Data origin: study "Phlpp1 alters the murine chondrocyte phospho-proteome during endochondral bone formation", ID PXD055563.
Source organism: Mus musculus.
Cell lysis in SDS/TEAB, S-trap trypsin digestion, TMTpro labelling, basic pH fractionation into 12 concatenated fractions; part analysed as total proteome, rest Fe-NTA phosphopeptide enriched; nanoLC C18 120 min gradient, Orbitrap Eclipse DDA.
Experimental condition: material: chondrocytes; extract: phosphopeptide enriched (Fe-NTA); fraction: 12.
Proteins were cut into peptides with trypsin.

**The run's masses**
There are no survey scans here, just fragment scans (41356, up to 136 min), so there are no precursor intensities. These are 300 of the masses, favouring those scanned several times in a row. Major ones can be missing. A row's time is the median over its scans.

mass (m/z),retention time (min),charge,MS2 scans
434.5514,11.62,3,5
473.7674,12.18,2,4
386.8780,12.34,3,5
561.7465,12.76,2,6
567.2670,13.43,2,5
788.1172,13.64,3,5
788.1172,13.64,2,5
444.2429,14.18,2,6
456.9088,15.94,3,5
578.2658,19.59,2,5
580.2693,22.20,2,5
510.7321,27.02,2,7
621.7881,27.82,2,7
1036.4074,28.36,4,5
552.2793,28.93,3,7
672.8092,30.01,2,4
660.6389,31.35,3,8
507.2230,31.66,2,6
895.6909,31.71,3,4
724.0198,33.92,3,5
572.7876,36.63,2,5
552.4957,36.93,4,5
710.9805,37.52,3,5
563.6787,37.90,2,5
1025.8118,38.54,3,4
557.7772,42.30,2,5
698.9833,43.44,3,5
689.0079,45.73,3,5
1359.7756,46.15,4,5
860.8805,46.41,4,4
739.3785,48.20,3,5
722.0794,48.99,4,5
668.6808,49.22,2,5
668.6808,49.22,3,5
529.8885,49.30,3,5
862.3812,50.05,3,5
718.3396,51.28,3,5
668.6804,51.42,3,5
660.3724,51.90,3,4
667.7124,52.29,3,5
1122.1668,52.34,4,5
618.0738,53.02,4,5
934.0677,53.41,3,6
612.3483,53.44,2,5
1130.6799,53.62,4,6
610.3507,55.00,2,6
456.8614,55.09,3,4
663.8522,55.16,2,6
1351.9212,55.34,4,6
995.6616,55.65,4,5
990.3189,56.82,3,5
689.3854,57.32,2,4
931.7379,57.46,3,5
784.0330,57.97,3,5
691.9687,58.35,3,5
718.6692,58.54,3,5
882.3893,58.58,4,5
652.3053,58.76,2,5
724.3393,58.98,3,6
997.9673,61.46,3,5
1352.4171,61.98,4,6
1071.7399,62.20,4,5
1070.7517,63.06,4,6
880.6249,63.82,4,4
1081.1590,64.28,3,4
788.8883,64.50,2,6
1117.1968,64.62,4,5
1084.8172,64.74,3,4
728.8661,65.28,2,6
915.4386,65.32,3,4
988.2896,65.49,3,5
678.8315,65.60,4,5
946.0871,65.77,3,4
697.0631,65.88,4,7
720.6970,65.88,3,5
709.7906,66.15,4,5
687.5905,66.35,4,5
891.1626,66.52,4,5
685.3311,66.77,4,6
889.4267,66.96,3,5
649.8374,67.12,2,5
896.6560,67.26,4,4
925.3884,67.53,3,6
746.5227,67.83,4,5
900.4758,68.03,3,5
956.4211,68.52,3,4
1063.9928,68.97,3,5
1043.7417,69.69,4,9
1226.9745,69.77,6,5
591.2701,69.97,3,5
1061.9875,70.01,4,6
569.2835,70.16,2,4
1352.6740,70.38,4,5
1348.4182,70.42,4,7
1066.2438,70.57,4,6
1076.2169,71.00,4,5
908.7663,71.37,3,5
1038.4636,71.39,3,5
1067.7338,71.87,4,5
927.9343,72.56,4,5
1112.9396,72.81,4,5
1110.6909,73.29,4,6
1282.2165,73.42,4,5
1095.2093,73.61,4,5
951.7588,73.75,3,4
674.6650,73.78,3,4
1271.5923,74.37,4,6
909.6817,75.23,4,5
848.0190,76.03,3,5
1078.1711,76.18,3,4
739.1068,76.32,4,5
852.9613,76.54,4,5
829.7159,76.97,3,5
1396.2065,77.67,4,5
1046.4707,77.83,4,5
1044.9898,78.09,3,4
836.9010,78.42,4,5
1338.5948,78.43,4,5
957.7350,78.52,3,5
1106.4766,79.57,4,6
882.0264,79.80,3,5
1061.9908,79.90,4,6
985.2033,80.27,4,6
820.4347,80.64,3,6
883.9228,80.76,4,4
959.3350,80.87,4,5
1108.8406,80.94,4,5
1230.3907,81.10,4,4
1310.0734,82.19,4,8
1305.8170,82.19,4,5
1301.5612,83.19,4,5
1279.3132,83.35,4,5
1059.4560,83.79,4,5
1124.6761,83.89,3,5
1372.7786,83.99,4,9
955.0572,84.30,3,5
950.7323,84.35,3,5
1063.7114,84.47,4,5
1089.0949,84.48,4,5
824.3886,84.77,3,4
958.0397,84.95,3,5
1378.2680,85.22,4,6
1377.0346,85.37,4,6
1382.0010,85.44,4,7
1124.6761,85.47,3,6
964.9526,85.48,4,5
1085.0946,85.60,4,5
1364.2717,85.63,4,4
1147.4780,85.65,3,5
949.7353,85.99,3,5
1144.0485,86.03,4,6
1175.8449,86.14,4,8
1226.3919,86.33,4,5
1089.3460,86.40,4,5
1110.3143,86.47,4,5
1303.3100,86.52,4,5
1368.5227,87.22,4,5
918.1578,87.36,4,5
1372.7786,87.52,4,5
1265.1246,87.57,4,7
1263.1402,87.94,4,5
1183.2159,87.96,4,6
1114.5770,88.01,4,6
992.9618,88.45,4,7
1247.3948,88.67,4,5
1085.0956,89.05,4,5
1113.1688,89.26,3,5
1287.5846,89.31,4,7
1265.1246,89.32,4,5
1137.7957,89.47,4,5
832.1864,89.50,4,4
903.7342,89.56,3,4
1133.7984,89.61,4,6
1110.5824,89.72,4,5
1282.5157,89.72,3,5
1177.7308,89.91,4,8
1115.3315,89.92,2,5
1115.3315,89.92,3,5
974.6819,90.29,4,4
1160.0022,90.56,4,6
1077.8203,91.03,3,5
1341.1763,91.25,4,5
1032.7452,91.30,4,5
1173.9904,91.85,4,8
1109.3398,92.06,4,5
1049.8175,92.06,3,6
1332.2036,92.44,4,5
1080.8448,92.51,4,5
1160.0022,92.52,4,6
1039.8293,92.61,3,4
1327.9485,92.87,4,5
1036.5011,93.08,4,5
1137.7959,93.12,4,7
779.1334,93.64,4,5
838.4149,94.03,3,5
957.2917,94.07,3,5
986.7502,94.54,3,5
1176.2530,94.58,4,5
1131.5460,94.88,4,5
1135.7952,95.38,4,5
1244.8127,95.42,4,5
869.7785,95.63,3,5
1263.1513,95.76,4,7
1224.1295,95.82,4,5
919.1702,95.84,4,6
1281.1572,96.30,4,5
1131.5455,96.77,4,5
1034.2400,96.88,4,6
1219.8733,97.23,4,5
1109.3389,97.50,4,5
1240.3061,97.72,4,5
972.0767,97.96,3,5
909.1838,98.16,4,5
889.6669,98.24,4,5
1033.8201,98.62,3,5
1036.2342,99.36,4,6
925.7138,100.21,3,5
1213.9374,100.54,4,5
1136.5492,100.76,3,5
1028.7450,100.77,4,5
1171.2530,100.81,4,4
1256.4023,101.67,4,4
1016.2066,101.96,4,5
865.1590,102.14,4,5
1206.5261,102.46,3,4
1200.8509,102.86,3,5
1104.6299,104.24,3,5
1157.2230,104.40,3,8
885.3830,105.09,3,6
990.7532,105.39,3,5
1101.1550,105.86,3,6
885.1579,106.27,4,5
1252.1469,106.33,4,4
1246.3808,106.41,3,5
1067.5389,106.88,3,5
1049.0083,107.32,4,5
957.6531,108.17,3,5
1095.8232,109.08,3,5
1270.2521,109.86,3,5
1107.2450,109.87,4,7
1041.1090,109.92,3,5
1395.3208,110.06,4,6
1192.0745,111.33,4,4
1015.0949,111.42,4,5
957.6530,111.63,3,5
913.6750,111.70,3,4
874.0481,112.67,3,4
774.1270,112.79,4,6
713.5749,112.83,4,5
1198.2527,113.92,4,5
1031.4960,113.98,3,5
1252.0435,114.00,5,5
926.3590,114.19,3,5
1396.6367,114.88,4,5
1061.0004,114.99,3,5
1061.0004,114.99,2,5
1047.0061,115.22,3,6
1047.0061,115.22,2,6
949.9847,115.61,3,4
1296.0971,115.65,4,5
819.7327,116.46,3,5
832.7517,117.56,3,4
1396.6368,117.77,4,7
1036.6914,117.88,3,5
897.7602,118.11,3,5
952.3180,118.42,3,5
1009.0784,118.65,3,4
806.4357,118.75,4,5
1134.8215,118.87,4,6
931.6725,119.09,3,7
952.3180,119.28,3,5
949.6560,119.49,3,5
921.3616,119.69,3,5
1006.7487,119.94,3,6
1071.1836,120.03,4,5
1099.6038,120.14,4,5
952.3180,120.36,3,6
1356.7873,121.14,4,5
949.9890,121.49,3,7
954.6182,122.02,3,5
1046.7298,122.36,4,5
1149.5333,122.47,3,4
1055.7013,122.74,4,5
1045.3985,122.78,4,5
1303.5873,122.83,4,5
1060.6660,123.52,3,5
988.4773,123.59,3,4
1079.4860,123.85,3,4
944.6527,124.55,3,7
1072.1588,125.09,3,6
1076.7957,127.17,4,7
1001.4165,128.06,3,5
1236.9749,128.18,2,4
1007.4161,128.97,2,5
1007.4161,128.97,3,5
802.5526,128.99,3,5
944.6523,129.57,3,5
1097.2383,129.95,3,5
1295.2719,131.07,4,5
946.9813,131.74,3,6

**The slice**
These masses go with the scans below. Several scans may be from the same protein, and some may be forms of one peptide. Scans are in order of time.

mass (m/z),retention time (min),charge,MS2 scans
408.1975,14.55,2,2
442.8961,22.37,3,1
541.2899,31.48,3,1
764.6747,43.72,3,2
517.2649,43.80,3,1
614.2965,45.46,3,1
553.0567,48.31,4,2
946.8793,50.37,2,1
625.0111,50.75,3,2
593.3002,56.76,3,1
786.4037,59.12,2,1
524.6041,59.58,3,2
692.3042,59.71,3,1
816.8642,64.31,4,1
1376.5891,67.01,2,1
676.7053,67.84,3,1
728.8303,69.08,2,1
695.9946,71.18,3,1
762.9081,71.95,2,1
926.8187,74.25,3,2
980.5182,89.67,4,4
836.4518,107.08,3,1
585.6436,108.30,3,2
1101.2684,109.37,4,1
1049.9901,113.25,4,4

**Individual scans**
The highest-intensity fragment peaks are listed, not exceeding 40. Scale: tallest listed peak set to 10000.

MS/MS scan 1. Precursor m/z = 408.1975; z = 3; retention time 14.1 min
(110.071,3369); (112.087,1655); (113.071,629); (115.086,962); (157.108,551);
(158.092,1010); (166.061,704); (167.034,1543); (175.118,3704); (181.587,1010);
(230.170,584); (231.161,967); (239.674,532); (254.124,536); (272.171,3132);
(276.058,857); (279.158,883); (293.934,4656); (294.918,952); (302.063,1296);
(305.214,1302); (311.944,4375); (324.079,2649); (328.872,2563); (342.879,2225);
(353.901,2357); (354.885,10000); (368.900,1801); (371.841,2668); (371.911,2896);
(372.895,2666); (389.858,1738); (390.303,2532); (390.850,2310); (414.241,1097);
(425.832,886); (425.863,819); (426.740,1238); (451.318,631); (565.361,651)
Putative peptide: none found

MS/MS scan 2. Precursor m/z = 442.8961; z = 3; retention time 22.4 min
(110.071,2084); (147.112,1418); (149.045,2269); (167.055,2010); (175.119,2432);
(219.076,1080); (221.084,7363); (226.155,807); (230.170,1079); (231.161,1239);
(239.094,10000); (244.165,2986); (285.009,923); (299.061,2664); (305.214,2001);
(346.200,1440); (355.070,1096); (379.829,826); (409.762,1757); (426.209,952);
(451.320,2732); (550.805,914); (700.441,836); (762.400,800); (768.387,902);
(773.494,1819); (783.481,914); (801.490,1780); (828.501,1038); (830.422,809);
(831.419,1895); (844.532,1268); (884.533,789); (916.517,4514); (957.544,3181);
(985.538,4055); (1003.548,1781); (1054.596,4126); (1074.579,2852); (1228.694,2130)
Putative peptide: (tmtpro)-GSTPNLT(ph)PR
Est. probability: 20%
Other contenders: (tmtpro)-GST(ph)PNLTPR (confidence 20%); (tmtpro)-NALGS(ph)DLPR (confidence 5%); (tmtpro)-GS(ph)TPNLTPR (confidence 5%); other (confidence 50%)
Protein: RBPJ-interacting and tubulin-associated protein 1 (Rita1, Q9D1H0), if the peptide is right
Labelled peaks (best match):
1054.596  b8-H3PO4
957.544  b7-H3PO4
175.119  y1
305.214  intact tag

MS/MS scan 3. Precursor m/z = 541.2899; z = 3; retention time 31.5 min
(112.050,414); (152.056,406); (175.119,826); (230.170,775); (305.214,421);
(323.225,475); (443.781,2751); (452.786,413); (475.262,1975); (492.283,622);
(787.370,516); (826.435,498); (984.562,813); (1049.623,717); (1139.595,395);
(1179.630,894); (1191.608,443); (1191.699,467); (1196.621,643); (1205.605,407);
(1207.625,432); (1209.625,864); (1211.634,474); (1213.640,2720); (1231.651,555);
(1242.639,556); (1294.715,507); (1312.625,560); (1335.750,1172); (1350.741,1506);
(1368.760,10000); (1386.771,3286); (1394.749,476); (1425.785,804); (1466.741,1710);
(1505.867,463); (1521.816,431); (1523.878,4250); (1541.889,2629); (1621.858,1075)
Putative peptide: (tmtpro)-K(tmtpro)AGS(ph)DAAASR
Est. probability: 90%
Other contenders: none in contention
Protein: Large ribosomal subunit protein eL6 (Rpl6, P47911)
Labelled peaks:
475.262  y5
1621.858  p
175.119  y1
1049.623  b5-H3PO4
787.370  y9-H3PO4
1191.699  b7-H3PO4
305.214  intact tag

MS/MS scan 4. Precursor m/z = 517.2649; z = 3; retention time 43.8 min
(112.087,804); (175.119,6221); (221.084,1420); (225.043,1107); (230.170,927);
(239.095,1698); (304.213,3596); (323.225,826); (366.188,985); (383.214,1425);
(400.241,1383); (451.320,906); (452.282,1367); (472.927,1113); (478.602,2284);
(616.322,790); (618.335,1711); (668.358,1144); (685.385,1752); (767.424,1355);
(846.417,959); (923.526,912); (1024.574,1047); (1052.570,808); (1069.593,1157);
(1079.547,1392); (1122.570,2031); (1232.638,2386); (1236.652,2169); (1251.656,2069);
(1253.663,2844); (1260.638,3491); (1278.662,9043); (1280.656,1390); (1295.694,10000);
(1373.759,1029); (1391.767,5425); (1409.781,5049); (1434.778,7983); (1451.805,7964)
Putative peptide: (tmtpro)-FISDRES(ph)RR
Est. probability: 90%
Other contenders: none in contention
Protein: Sodium-coupled neutral amino acid symporter 1 (Slc38a1, Q8K2P7)
Labelled peaks:
175.119  y1
685.385  y5-H3PO4
400.241  y3-H3PO4
452.282  b1
767.424  b4
1024.574  a6
923.526  b5
1052.570  b6
112.087  imm R-NH3

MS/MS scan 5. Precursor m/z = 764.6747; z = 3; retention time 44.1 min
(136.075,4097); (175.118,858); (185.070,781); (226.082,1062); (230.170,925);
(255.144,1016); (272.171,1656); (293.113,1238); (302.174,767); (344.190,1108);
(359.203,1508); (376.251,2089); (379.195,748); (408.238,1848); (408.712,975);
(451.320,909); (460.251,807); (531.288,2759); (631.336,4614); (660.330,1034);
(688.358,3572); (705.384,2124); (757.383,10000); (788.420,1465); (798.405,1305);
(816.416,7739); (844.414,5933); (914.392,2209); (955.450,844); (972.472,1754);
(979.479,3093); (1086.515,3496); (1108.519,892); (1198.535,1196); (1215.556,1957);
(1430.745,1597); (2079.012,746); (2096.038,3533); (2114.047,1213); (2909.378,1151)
Putative peptide: (tmtpro)-AAS(ph)DGQYENQSPEATSPR
Est. probability: 99%
Other contenders: none in contention
Protein: Tensin-1 (Tns1, E9Q0S6)
Labelled peaks:
757.383  y7
816.416  b6-H3PO4
844.414  y8
631.336  b4-H3PO4
136.075  imm Y
688.358  b5-H3PO4
1086.515  y10
979.479  b7-H3PO4
531.288  y5
914.392  b6
376.251  b1
1215.556  y11
972.472  y9
272.171  y2
359.203  y3
293.113  internal-YE
1198.535  y11-NH3
660.330  y6
255.144  y2-NH3
1108.519  b8-H3PO4
175.118  y1
955.450  y9-NH3
460.251  y4
379.195  y7^2

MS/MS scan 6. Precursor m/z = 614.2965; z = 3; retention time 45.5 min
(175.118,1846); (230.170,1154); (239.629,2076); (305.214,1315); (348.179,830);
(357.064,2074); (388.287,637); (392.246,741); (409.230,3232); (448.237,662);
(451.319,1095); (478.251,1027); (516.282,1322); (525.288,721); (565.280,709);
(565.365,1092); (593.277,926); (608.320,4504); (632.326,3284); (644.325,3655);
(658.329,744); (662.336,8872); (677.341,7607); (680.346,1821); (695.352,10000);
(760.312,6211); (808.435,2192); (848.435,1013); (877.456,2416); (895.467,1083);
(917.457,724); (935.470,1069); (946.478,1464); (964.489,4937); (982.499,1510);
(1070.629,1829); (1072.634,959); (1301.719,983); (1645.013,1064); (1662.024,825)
Putative peptide: (tmtpro)-SSESLSSVPSS(ph)PHR
Est. probability: 98%
Other contenders: none in contention
Protein: Protein DOP1B (Dop1b, Q3UHQ6)
Labelled peaks:
695.352  b4
662.336  y6-H3PO4
677.341  b4-H2O
760.312  y6
964.489  b7-H2O
608.320  b3
409.230  y3
877.456  b6-H2O
808.435  b5
239.629  y4-H3PO4^2
175.118  y1
982.499  b7
305.214  intact tag
895.467  b6
935.470  y9-H3PO4
478.251  y4-H3PO4
848.435  y8-H3PO4
392.246  b1
565.280  y5-H3PO4

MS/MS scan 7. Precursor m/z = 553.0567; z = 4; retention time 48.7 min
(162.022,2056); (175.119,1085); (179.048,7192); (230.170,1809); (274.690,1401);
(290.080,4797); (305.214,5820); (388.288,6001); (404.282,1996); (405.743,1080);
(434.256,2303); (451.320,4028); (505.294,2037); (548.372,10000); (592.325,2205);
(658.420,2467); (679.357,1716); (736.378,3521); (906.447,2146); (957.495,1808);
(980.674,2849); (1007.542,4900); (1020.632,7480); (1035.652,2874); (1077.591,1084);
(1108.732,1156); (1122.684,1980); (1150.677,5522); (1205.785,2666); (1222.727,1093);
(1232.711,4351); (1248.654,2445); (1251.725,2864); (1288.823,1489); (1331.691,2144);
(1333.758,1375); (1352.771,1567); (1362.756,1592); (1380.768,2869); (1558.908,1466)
Putative peptide: (tmtpro)-EASSGST(ph)PQK(tmtpro)PK(tmtpro)
Est. probability: 80%
Other contenders: (tmtpro)-EASSGS(ph)TPQK(tmtpro)PK(tmtpro) (confidence 15%)
Protein: Treacle protein (Tcof1, O08784)
Labelled peaks (best match):
548.372  y2
305.214  intact tag
451.320  y1
736.378  b5
980.674  y3
1205.785  y5
658.420  internal-PQK(tmtpro)
434.256  b1
592.325  b3
906.447  b7-H3PO4
505.294  b2
679.357  b4
1288.823  y6-H3PO4
274.690  y2^2
1108.732  y4

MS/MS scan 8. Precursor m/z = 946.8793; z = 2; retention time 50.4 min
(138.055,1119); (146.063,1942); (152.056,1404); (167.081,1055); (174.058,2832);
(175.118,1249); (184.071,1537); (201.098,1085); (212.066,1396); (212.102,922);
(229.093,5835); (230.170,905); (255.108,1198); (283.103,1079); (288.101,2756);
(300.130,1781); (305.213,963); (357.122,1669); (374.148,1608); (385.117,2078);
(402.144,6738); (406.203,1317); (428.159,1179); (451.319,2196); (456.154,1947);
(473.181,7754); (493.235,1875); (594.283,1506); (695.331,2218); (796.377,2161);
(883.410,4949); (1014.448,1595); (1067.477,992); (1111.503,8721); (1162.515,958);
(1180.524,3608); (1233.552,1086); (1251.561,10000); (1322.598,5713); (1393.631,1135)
Putative peptide: (ac)-MNNAAAS(ph)PMSTTTSSSGR
Est. probability: 99%
Other contenders: none in contention
Protein: SPT3, SAGA and STAGA complex component (Supt3, B0QZW5)
Labelled peaks:
1251.561  y13-H3PO4
1111.503  y11
473.181  b4
402.144  b3
229.093  internal-NN
1322.598  y14-H3PO4
883.410  y9
1180.524  y12-H3PO4
174.058  b1
288.101  b2
695.331  y7
796.377  y8
385.117  b3-NH3
456.154  b4-NH3
146.063  a1
493.235  y5
300.130  internal-NNA
374.148  a3
1014.448  y10
594.283  y6
406.203  y4
175.118  y1
1393.631  y15-H3PO4
201.098  internal-NN-CO

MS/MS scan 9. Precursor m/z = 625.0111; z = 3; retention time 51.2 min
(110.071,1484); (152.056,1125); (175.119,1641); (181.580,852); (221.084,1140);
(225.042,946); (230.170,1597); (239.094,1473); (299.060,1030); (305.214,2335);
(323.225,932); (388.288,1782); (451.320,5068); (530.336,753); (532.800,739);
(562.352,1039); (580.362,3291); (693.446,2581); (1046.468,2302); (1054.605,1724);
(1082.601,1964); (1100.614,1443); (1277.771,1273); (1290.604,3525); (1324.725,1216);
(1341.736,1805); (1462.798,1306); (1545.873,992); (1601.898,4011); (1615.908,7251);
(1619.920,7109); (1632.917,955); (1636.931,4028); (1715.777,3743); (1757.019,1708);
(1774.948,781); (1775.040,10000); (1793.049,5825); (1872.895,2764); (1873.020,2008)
Putative peptide: (tmtpro)-RS(ph)LTNSHLEK(tmtpro)
Est. probability: 65%
Other contenders: (tmtpro)-RSLTNS(ph)HLEK(tmtpro) (confidence 15%); (tmtpro)-RSLT(ph)NSHLEK(tmtpro) (confidence 10%)
Protein: Sodium-coupled neutral amino acid symporter 1 (Slc38a1, Q8K2P7)
Labelled peaks (best match):
451.320  y1
580.362  y2
693.446  y3
305.214  intact tag
1873.020  p
1082.601  b7-H3PO4
110.071  imm H
1324.725  b9-H3PO4
562.352  y2-H2O
530.336  b2-H3PO4

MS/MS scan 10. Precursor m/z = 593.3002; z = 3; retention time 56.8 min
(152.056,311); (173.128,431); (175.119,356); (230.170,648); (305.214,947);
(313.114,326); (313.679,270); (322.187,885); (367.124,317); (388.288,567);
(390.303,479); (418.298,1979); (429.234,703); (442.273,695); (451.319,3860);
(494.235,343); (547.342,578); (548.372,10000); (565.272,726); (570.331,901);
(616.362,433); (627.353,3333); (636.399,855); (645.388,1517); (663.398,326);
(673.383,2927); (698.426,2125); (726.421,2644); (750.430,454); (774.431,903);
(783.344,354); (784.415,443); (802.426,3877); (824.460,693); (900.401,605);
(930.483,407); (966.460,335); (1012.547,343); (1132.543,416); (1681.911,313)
Putative peptide: (tmtpro)-LES(ph)GEQSDPK(tmtpro)
Est. probability: 99%
Other contenders: none in contention
Protein: Treacle protein (Tcof1, O08784)
Labelled peaks:
548.372  y2
802.426  b5-H3PO4
451.319  y1
673.383  b4-H3PO4
418.298  b1
645.388  y3-H2O
305.214  intact tag
900.401  b5
547.342  b2
390.303  a1
750.430  y4
616.362  b3-H3PO4
1132.543  b8-H3PO4
930.483  b6-H3PO4
663.398  y3

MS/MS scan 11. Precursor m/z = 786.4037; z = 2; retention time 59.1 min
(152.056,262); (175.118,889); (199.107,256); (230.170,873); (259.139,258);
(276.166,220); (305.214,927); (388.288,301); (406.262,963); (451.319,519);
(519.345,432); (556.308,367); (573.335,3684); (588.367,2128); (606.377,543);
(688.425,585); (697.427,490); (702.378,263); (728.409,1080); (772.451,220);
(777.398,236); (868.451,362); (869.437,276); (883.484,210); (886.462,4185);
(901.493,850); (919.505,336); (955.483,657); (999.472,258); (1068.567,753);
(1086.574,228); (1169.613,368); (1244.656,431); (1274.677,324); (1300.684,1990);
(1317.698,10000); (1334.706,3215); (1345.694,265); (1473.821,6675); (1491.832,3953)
Putative peptide: (tmtpro)-TLS(ph)PSEPTVTR
Est. probability: 99%
Other contenders: none in contention
Protein: Uncharacterized protein C15orf39 homolog (Q3TEI4)
Labelled peaks:
886.462  y8
573.335  y5
588.367  b3-H3PO4
406.262  b1
305.214  intact tag
175.118  y1
901.493  b6-H3PO4
1068.567  y10-H3PO4
955.483  y9-H3PO4
519.345  b2
556.308  y5-NH3
868.451  y8-H2O
869.437  y8-NH3
702.378  y6
259.139  y2-NH3
999.472  b6
777.398  p-H2O^2
772.451  b5-H3PO4
276.166  y2

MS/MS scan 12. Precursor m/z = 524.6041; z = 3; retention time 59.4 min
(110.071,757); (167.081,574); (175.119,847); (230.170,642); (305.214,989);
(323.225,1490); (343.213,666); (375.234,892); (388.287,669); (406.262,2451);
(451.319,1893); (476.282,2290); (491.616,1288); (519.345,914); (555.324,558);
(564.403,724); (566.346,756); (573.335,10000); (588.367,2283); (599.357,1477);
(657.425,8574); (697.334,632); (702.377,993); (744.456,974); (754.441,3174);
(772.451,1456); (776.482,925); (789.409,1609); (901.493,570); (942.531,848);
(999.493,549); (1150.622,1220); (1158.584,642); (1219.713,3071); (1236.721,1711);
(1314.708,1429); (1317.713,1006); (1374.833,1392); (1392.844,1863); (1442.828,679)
Same neutral mass as scan 11, at another charge and at about the same time. Recurring here: that scan's b1, b2, y1, y5 and y6.
Putative peptide: (tmtpro)-TLS(ph)PSEPTVTR
Est. probability: 99%
Other contenders: none in contention
Protein: Uncharacterized protein C15orf39 homolog (Q3TEI4)
Labelled peaks:
573.335  y5
406.262  b1
476.282  y4
588.367  b3-H3PO4
789.409  y7
772.451  b5-H3PO4
702.377  y6
305.214  intact tag
519.345  b2
375.234  y3
175.119  y1
901.493  b6-H3PO4
555.324  y5-H2O

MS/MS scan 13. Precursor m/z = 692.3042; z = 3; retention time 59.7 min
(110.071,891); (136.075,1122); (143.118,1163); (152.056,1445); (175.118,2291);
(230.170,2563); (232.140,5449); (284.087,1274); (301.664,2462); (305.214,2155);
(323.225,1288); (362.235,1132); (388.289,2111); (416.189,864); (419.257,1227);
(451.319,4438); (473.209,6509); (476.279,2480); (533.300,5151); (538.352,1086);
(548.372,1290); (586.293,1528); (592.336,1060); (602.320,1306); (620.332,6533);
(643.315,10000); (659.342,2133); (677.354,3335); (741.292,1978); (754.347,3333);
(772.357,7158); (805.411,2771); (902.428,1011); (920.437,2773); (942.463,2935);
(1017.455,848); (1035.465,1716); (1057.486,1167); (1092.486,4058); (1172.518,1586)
Putative peptide: (tmtpro)-GGGGSGQDN(deam)GLEGLGS(ph)DGR
Est. probability: 90%
Other contenders: none in contention
Protein: U1 small nuclear ribonucleoprotein 70 kDa (Snrnp70, Q62376)
Labelled peaks:
643.315  y7-H3PO4
772.357  y8-H3PO4
620.332  b5
473.209  y5-H3PO4
232.140  y2
533.300  b4
1092.486  b10
677.354  b6
942.463  y10-H3PO4
920.437  b8
805.411  b7
476.279  b3
175.118  y1
305.214  intact tag
659.342  b6-H2O
741.292  y7
1035.465  b9
1172.518  y12-H3PO4
586.293  y6-H3PO4
602.320  b5-H2O
419.257  b2
1057.486  y11-H3PO4
362.235  b1
592.336  a5
902.428  b8-H2O
416.189  y4-H3PO4
1017.455  b9-H2O

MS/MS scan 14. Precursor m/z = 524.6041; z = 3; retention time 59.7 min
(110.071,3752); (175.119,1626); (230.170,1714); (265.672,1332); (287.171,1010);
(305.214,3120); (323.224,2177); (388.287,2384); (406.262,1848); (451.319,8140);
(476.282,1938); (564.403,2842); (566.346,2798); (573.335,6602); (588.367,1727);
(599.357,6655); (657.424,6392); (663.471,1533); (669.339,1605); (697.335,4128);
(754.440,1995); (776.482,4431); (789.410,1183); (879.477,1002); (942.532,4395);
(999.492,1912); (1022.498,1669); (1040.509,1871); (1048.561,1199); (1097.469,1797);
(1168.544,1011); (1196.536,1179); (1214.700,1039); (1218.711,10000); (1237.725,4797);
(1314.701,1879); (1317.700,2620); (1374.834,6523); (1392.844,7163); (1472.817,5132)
The same precursor as scan 12 and at about the same time. Recurring here: scan 12's b1, y1, y4, y5 and y7.
Putative peptide: (tmtpro)-TLS(ph)PSEPTVTR
Est. probability: 90%
Other contenders: none in contention
Protein: Uncharacterized protein C15orf39 homolog (Q3TEI4)
Labelled peaks:
573.335  y5
305.214  intact tag
476.282  y4
406.262  b1
588.367  b3-H3PO4
175.119  y1
789.410  y7
287.171  y5^2

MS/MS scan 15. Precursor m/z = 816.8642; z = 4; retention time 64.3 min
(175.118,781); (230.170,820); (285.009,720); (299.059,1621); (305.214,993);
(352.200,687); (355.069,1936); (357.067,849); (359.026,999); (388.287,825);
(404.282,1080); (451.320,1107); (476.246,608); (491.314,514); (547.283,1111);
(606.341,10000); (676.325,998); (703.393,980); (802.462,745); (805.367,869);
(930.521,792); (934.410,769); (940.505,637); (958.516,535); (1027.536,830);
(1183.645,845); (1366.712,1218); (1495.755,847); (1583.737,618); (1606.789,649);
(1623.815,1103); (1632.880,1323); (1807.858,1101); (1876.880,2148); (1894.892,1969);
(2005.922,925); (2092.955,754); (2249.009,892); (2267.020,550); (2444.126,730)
Putative peptide: (tmtpro)-VSDPVSS(ph)SESS(ph)DQEK(tmtpro)EEEAATER
Est. probability: 30%
Other contenders: (tmtpro)-VSDPVS(ph)SSESS(ph)DQEK(tmtpro)EEEAATER (confidence 30%); (tmtpro)-VSDPVSS(ph)SES(ph)SDQEK(tmtpro)EEEAATER (confidence 10%); (tmtpro)-VSDPVS(ph)SSES(ph)SDQEK(tmtpro)EEEAATER (confidence 10%); other (confidence 20%)
Protein: Treacle protein (Tcof1, O08784), if the peptide is right
Labelled peaks (best match):
606.341  b3
1894.892  y14-H3PO4
1366.712  y9
547.283  y5
1623.815  y11
1807.858  y13-H3PO4
404.282  b1
676.325  y6
305.214  intact tag
703.393  b4
805.367  y7
1495.755  y10
175.118  y1
934.410  y8
802.462  b5
1606.789  y11-NH3
476.246  y4
958.516  b7-H3PO4
491.314  b2

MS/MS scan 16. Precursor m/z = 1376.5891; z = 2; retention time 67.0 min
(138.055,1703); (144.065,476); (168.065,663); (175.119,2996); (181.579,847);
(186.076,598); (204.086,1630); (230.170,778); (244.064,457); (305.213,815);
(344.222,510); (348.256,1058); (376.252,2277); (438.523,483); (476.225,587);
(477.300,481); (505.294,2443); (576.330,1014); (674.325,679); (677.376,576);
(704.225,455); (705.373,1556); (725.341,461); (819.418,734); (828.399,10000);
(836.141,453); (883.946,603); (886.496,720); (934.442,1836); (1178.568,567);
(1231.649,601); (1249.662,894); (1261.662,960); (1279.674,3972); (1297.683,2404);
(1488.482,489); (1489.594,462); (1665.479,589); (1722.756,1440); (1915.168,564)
Putative peptide: (tmtpro)-AEAENN(deam)S(ph)GVESSGYGSPGPTWDR
Est. probability: 85%
Other contenders: other (confidence 15%)
Protein: a variant or close relative of ATP-dependent RNA helicase A (Dhx9, O70133)
Labelled peaks:
828.399  y7
175.119  y1
505.294  b2
376.252  b1
934.442  b6
705.373  b4
348.256  a1
576.330  b3
305.213  intact tag
819.418  b5
674.325  y5
476.225  y3
677.376  a4
477.300  a2

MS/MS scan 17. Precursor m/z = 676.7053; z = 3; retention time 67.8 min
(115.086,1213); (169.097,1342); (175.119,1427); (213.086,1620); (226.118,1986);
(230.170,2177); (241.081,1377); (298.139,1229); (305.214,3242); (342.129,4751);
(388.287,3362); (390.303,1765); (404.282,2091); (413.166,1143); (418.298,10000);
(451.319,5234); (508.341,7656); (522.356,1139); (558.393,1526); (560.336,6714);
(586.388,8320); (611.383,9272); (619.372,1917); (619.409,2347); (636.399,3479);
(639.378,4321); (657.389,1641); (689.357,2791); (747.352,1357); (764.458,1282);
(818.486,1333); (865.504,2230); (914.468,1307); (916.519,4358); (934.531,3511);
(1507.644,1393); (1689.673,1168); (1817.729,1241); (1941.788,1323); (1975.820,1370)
Putative peptide: (tmtpro)-VSS(ph)PPPTITQQGK(tmtpro)
Est. probability: 85%
Other contenders: (tmtpro)-VS(ph)SPPPTITQQGK(tmtpro) (confidence 10%)
Protein: Tensin-1 (Tns1, E9Q0S6)
Labelled peaks (best match):
508.341  y2
560.336  b3-H3PO4
451.319  y1
636.399  y3
305.214  intact tag
865.504  y5
404.282  b1
619.372  y3-NH3
657.389  b4-H3PO4
764.458  y4

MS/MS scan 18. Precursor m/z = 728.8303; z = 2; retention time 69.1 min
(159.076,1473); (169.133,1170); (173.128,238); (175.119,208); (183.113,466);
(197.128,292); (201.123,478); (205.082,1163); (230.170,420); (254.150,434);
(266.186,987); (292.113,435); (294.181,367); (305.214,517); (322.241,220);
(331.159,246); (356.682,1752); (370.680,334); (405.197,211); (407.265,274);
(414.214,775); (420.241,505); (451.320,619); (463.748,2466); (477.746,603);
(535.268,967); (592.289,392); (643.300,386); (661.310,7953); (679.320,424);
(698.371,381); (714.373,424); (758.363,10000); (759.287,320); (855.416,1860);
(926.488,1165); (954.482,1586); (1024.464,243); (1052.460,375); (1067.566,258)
Putative peptide: (tmtpro)-DDGS(ph)PPVLSAD
Est. probability: 99%
Other contenders: none in contention
Protein: Serine/threonine-protein kinase RIO3 (Riok3, Q9DBU3)
Labelled peaks:
758.363  b5-H3PO4
661.310  b4-H3PO4
855.416  b6-H3PO4
954.482  b7-H3PO4
159.076  internal-SA
169.133  internal-PV-CO
205.082  y2
535.268  b2
305.214  intact tag
420.241  b1
201.123  internal-LS
183.113  internal-LS-H2O
292.113  y3
592.289  b3
698.371  y7
1052.460  b7
294.181  internal-PPV
759.287  b4
197.128  internal-PV
407.265  internal-PPVL
1067.566  b8-H3PO4
1024.464  a7
173.128  internal-LS-CO
405.197  y4

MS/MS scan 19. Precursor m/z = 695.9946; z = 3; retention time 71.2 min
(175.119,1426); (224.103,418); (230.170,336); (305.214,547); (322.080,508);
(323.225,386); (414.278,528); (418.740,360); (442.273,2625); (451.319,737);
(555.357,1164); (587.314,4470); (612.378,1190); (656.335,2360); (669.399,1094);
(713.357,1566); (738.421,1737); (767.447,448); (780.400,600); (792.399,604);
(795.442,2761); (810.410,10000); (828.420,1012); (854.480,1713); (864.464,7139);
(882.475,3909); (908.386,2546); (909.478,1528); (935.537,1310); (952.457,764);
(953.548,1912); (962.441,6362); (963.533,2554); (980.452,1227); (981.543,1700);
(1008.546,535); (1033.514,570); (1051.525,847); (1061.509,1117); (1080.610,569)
Putative peptide: (tmtpro)-HLGGS(ph)GSVVPGS(ph)PSLDR
Est. probability: 90%
Other contenders: (tmtpro)-HLGGSGS(ph)VVPGS(ph)PSLDR (confidence 5%)
Protein: Tensin-1 (Tns1, E9Q0S6)
Labelled peaks (best match):
810.410  y8-H3PO4
962.441  b7-H2O
587.314  y5
882.475  b7-H3PO4
795.442  b6-H3PO4
442.273  b1
908.386  y8
656.335  y6-H3PO4
738.421  b5-H3PO4
981.543  b8-H3PO4
713.357  y7-H3PO4
909.478  y9-H3PO4
175.119  y1
980.452  b7
612.378  b3
555.357  b2
1061.509  b8-H2O
669.399  b4
952.457  a7
1080.610  b9-H3PO4
305.214  intact tag
1008.546  y10-H3PO4
414.278  a1
322.080  internal-PGS(ph)

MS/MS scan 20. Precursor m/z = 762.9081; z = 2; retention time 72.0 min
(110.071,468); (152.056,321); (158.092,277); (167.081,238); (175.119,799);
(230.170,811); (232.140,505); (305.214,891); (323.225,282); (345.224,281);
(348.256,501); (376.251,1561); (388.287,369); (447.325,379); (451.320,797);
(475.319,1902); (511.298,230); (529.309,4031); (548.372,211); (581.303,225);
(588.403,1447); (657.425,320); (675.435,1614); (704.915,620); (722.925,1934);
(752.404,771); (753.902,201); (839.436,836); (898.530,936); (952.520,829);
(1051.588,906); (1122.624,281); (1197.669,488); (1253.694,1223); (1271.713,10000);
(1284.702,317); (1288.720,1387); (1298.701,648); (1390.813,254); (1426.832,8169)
Putative peptide: (tmtpro)-AVISPGS(ph)PSLGR
Est. probability: 99%
Other contenders: none in contention
Protein: Tensin-1 (Tns1, E9Q0S6)
Labelled peaks:
529.309  y5
475.319  b2
675.435  b4
376.251  b1
588.403  b3
898.530  b7-H3PO4
1051.588  y11-H3PO4
305.214  intact tag
839.436  y9-H3PO4
952.520  y10-H3PO4
175.119  y1
752.404  y8-H3PO4
232.140  y2
348.256  a1
447.325  a2
657.425  b4-H2O
345.224  y3
158.092  y1-NH3
511.298  y5-H2O
753.902  p-H2O^2

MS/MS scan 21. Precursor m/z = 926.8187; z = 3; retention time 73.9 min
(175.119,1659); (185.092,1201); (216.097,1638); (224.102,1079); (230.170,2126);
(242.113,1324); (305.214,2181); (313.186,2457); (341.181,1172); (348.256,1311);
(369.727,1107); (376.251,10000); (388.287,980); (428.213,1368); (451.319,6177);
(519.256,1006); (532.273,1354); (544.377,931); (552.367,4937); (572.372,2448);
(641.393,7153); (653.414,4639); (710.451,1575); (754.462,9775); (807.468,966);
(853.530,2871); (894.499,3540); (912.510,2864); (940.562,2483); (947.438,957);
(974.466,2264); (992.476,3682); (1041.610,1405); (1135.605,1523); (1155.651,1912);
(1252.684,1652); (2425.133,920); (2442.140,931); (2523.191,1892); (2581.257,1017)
Putative peptide: (tmtpro)-APVS(ph)PSSPSGVSSVNTSVTTTK(tmtpro)
Est. probability: 98%
Other contenders: none in contention
Protein: Golgin subfamily A member 5 (Golga5, Q9QYE6)
Labelled peaks:
376.251  b1
754.462  y4
641.393  b4-H3PO4
451.319  y1
552.367  y2
653.414  y3
992.476  b7-H2O
853.530  y5
912.510  b7-H3PO4
940.562  y6
572.372  b3
305.214  intact tag
1155.651  y8
1252.684  b11-H3PO4
216.097  internal-NT
1041.610  y7
428.213  internal-PSGVS
242.113  internal-PSG
348.256  a1
185.092  internal-PS
341.181  internal-PSGV
224.102  internal-PSG-H2O
544.377  a3

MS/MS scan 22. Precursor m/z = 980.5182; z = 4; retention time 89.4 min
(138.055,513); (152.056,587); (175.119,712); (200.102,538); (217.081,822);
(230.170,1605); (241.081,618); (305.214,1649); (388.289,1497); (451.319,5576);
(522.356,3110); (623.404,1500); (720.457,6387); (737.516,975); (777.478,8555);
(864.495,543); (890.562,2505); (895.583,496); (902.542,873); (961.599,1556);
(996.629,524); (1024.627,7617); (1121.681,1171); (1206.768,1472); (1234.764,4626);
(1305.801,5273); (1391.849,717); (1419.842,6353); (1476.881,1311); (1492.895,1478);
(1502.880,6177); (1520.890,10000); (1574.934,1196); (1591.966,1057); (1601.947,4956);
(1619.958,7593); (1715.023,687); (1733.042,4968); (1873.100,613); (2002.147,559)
Putative peptide: (tmtpro)-K(tmtpro)SAEPLANTVLAS(ph)ETEEEGNAQALGPTAK(tmtpro)
Est. probability: 70%
Other contenders: (tmtpro)-K(tmtpro)SAEPLANTVLASET(ph)EEEGNAQALGPTAK(tmtpro) (confidence 30%)
Protein: Treacle protein (Tcof1, O08784)
Labelled peaks (best match):
1520.890  b9
777.478  y5
1024.627  b4
1619.958  b10
720.457  y4
1419.842  b8
1502.880  b9-H2O
451.319  y1
1305.801  b7
1733.042  b11
1601.947  b10-H2O
1234.764  b6
522.356  y2
890.562  y6
305.214  intact tag
961.599  y7
623.404  y3
1492.895  a9
1206.768  a6
1121.681  b5
1591.966  a10
737.516  b1
902.542  b12^2
1391.849  a8
1715.023  b11-H2O
1873.100  b13-H3PO4
2002.147  b14-H3PO4
200.102  internal-AQ
996.629  a4
895.583  b3

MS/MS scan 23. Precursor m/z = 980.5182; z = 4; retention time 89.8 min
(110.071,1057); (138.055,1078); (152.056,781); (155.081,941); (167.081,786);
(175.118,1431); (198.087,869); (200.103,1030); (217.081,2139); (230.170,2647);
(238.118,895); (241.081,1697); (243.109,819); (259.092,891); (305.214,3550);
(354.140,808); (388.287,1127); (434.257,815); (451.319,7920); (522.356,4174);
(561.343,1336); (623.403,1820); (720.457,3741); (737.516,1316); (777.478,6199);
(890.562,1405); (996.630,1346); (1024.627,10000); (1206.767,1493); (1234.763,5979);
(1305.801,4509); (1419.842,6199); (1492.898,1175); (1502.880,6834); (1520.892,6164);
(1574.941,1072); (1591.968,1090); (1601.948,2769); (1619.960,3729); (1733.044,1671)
Putative peptide: (tmtpro)-K(tmtpro)SAEPLANTVLAS(ph)ETEEEGNAQALGPTAK(tmtpro)
Est. probability: 70%
Other contenders: (tmtpro)-K(tmtpro)SAEPLANTVLASET(ph)EEEGNAQALGPTAK(tmtpro) (confidence 30%)
Protein: Treacle protein (Tcof1, O08784)
Labelled peaks (best match):
1024.627  b4
451.319  y1
1502.880  b9-H2O
777.478  y5
1419.842  b8
1520.892  b9
1234.763  b6
1305.801  b7
522.356  y2
720.457  y4
1619.960  b10
305.214  intact tag
1601.948  b10-H2O
623.403  y3
241.081  internal-EE-H2O
1733.044  b11
1206.767  a6
890.562  y6
996.630  a4
561.343  b5^2
737.516  b1
1492.898  a9
1591.968  a10
200.103  internal-AQ
155.081  internal-GP
259.092  internal-EE
243.109  internal-GNA

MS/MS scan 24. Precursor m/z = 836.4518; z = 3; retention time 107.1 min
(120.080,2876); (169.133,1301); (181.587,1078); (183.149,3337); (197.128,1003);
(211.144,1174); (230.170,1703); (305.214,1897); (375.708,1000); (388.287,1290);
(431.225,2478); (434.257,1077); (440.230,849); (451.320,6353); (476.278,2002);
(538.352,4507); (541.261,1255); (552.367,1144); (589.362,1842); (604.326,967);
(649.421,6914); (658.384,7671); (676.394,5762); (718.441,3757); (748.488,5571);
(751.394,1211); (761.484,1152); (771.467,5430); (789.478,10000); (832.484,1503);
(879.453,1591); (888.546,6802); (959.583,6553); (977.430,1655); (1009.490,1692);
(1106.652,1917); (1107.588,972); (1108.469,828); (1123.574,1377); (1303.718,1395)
Putative peptide: (tmtpro)-GNISLVAFPVSSTNS(ph)PTK(tmtpro)
Est. probability: 98%
Other contenders: none in contention
Protein: Transcription factor Dp-2 (Tfdp2, Q64163)
Labelled peaks:
789.478  b5
658.384  b4-H2O
649.421  y3
888.546  b6
959.583  b7
451.320  y1
676.394  b4
771.467  b5-H2O
718.441  y4-H3PO4
120.080  imm F
476.278  b2
1106.652  b8
305.214  intact tag
589.362  b3
832.484  y5-H3PO4
1303.718  y10-H3PO4
169.133  internal-PV-CO
761.484  a5
552.367  y2
197.128  internal-PV
1107.588  y8-H3PO4

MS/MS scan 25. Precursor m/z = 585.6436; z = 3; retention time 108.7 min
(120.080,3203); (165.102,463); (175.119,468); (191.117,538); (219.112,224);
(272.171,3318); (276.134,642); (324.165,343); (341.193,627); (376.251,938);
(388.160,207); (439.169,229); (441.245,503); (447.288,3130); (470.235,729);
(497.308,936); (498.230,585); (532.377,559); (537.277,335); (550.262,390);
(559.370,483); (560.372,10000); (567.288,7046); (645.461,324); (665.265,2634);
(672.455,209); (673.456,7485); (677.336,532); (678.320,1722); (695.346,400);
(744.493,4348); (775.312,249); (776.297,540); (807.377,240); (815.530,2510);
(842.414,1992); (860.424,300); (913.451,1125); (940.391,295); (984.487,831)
Putative peptide: (tmtpro)-AALLAAFQPES(ph)PR
Est. probability: 99%
Other contenders: none in contention
Protein: Protein DOP1B (Dop1b, Q3UHQ6)
Labelled peaks:
560.372  b3
673.456  b4
567.288  y5-H3PO4
744.493  b5
272.171  y2
120.080  imm F
447.288  b2
665.265  y5
815.530  b6
842.414  y7-H3PO4
913.451  y8-H3PO4
376.251  b1
984.487  y9-H3PO4
470.235  y4-H3PO4
276.134  internal-FQ
341.193  y3-H3PO4
532.377  a3
776.297  y6-NH3
191.117  internal-AF-CO
175.119  y1
695.346  y6-H3PO4
645.461  a4
940.391  y7
775.312  y6-H2O
439.169  y3
219.112  internal-AF
388.160  y6-H2O^2

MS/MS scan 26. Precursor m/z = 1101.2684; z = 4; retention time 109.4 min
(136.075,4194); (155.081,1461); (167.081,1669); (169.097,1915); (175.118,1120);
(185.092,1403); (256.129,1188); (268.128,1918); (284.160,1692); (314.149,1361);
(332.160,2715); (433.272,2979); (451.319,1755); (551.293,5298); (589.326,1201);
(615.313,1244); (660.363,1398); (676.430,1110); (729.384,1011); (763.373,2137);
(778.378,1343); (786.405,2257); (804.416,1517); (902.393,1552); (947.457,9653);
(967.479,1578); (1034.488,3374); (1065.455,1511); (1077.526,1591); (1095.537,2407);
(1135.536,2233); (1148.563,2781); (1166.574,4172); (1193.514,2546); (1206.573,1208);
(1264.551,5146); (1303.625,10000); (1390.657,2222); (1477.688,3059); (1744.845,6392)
Putative peptide: (tmtpro)-QS(ph)SASGYQAPSTPSFPVSPAYYPGLSSPATSPSPDSAAFR
Est. probability: 45%
Other contenders: (tmtpro)-QSS(ph)ASGYQAPSTPSFPVSPAYYPGLSSPATSPSPDSAAFR (confidence 40%); (tmtpro)-QSSAS(ph)GYQAPSTPSFPVSPAYYPGLSSPATSPSPDSAAFR (confidence 5%)
Protein: Tensin-1 (Tns1, E9Q0S6)
Labelled peaks (best match):
1303.625  y13
947.457  y9
1744.845  y18
551.293  y5
1264.551  b9
136.075  imm Y
1166.574  b9-H3PO4
1034.488  y10
1477.688  y15
433.272  b1
332.160  internal-PSF
1193.514  b8
1095.537  b8-H3PO4
1135.536  y11
1390.657  y14
763.373  y7
169.097  internal-AP
284.160  internal-PVS
167.081  internal-PS-H2O
967.479  b7-H3PO4
902.393  b6
804.416  b6-H3PO4
1065.455  b7
155.081  internal-PG
185.092  internal-PS
660.363  b4-H3PO4
314.149  internal-PSF-H2O
615.313  internal-PSFPVS
1206.573  y12
589.326  b3-H3PO4
256.129  internal-APS
175.118  y1

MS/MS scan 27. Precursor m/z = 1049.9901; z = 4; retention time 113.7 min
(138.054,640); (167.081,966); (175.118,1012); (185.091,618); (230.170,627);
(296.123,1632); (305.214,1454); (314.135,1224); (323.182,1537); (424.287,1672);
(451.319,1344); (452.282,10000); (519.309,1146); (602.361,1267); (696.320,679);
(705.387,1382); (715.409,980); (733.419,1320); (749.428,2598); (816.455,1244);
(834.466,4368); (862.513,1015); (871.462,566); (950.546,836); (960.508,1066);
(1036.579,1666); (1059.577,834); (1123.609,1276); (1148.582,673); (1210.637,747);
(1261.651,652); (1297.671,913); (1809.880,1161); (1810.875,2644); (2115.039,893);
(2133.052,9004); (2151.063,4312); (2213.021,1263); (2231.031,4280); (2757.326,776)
Putative peptide: not identified

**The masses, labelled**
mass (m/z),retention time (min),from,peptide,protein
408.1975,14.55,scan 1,unlabelled,-
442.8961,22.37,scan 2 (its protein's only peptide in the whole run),(tmtpro)-GSTPNLT(ph)PR (only a guess),"Rita1, if the peptide is right (rests on one peptide)"
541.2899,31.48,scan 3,(tmtpro)-K(tmtpro)AGS(ph)DAAASR,Rpl6
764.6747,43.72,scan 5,(tmtpro)-AAS(ph)DGQYENQSPEATSPR,Tns1
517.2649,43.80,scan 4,(tmtpro)-FISDRES(ph)RR,Slc38a1
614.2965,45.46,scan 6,(tmtpro)-SSESLSSVPSS(ph)PHR,Dop1b
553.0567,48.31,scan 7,(tmtpro)-EASSGST(ph)PQK(tmtpro)PK(tmtpro) (site uncertain),Tcof1
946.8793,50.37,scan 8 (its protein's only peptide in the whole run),(ac)-MNNAAAS(ph)PMSTTTSSSGR,Supt3 (rests on one peptide)
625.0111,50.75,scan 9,(tmtpro)-RS(ph)LTNSHLEK(tmtpro) (site uncertain),Slc38a1
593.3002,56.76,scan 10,(tmtpro)-LES(ph)GEQSDPK(tmtpro),Tcof1
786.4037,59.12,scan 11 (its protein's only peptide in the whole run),(tmtpro)-TLS(ph)PSEPTVTR,Uncharacterized protein C15orf39 homolog (Q3TEI4) (rests on one peptide)
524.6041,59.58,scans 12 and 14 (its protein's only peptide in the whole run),(tmtpro)-TLS(ph)PSEPTVTR,Uncharacterized protein C15orf39 homolog (Q3TEI4) (rests on one peptide)
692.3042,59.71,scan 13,(tmtpro)-GGGGSGQDN(deam)GLEGLGS(ph)DGR,Snrnp70
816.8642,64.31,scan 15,(tmtpro)-VSDPVSS(ph)SESS(ph)DQEK(tmtpro)EEEAATER (only a guess),"Tcof1, if the peptide is right"
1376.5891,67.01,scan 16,(tmtpro)-AEAENN(deam)S(ph)GVESSGYGSPGPTWDR,a variant or close relative of Dhx9
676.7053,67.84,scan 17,(tmtpro)-VSS(ph)PPPTITQQGK(tmtpro) (site uncertain),Tns1
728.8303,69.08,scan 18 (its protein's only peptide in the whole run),(tmtpro)-DDGS(ph)PPVLSAD,Riok3 (rests on one peptide)
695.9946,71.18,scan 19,(tmtpro)-HLGGS(ph)GSVVPGS(ph)PSLDR (site uncertain),Tns1
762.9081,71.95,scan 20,(tmtpro)-AVISPGS(ph)PSLGR,Tns1
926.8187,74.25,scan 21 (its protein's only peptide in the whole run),(tmtpro)-APVS(ph)PSSPSGVSSVNTSVTTTK(tmtpro),Golga5 (rests on one peptide)
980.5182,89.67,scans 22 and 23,(tmtpro)-K(tmtpro)SAEPLANTVLAS(ph)ETEEEGNAQALGPTAK(tmtpro) (site uncertain),Tcof1
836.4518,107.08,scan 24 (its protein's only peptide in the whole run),(tmtpro)-GNISLVAFPVSSTNS(ph)PTK(tmtpro),Tfdp2 (rests on one peptide)
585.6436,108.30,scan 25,(tmtpro)-AALLAAFQPES(ph)PR,Dop1b
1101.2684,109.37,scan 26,(tmtpro)-QS(ph)SASGYQAPSTPSFPVSPAYYPGLSSPATSPSPDSAAFR (site uncertain),Tns1
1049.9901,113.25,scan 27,unlabelled,-

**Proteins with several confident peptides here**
- Scans 4 and 9: 2 peptides of Sodium-coupled neutral amino acid symporter 1 (Slc38a1, Q8K2P7). These scans cover residues 43-60 of its 485 residues.
- Scans 5, 17, 19, 20 and 26: 5 peptides of Tensin-1 (Tns1, E9Q0S6). These scans cover residues 1052-1069, 1445-1473, 1493-1532 and 1656-1668 of its 1888 residues.
- Scans 6 and 25: 2 peptides of Protein DOP1B (Dop1b, Q3UHQ6). These scans cover residues 709-722 and 1157-1169 of its 2295 residues.
- Scans 7, 10, 22 and 23: 3 peptides of Treacle protein (Tcof1, O08784). These scans cover residues 157-185, 1108-1119 and 1261-1270 of its 1320 residues. Scan 15 may belong here too.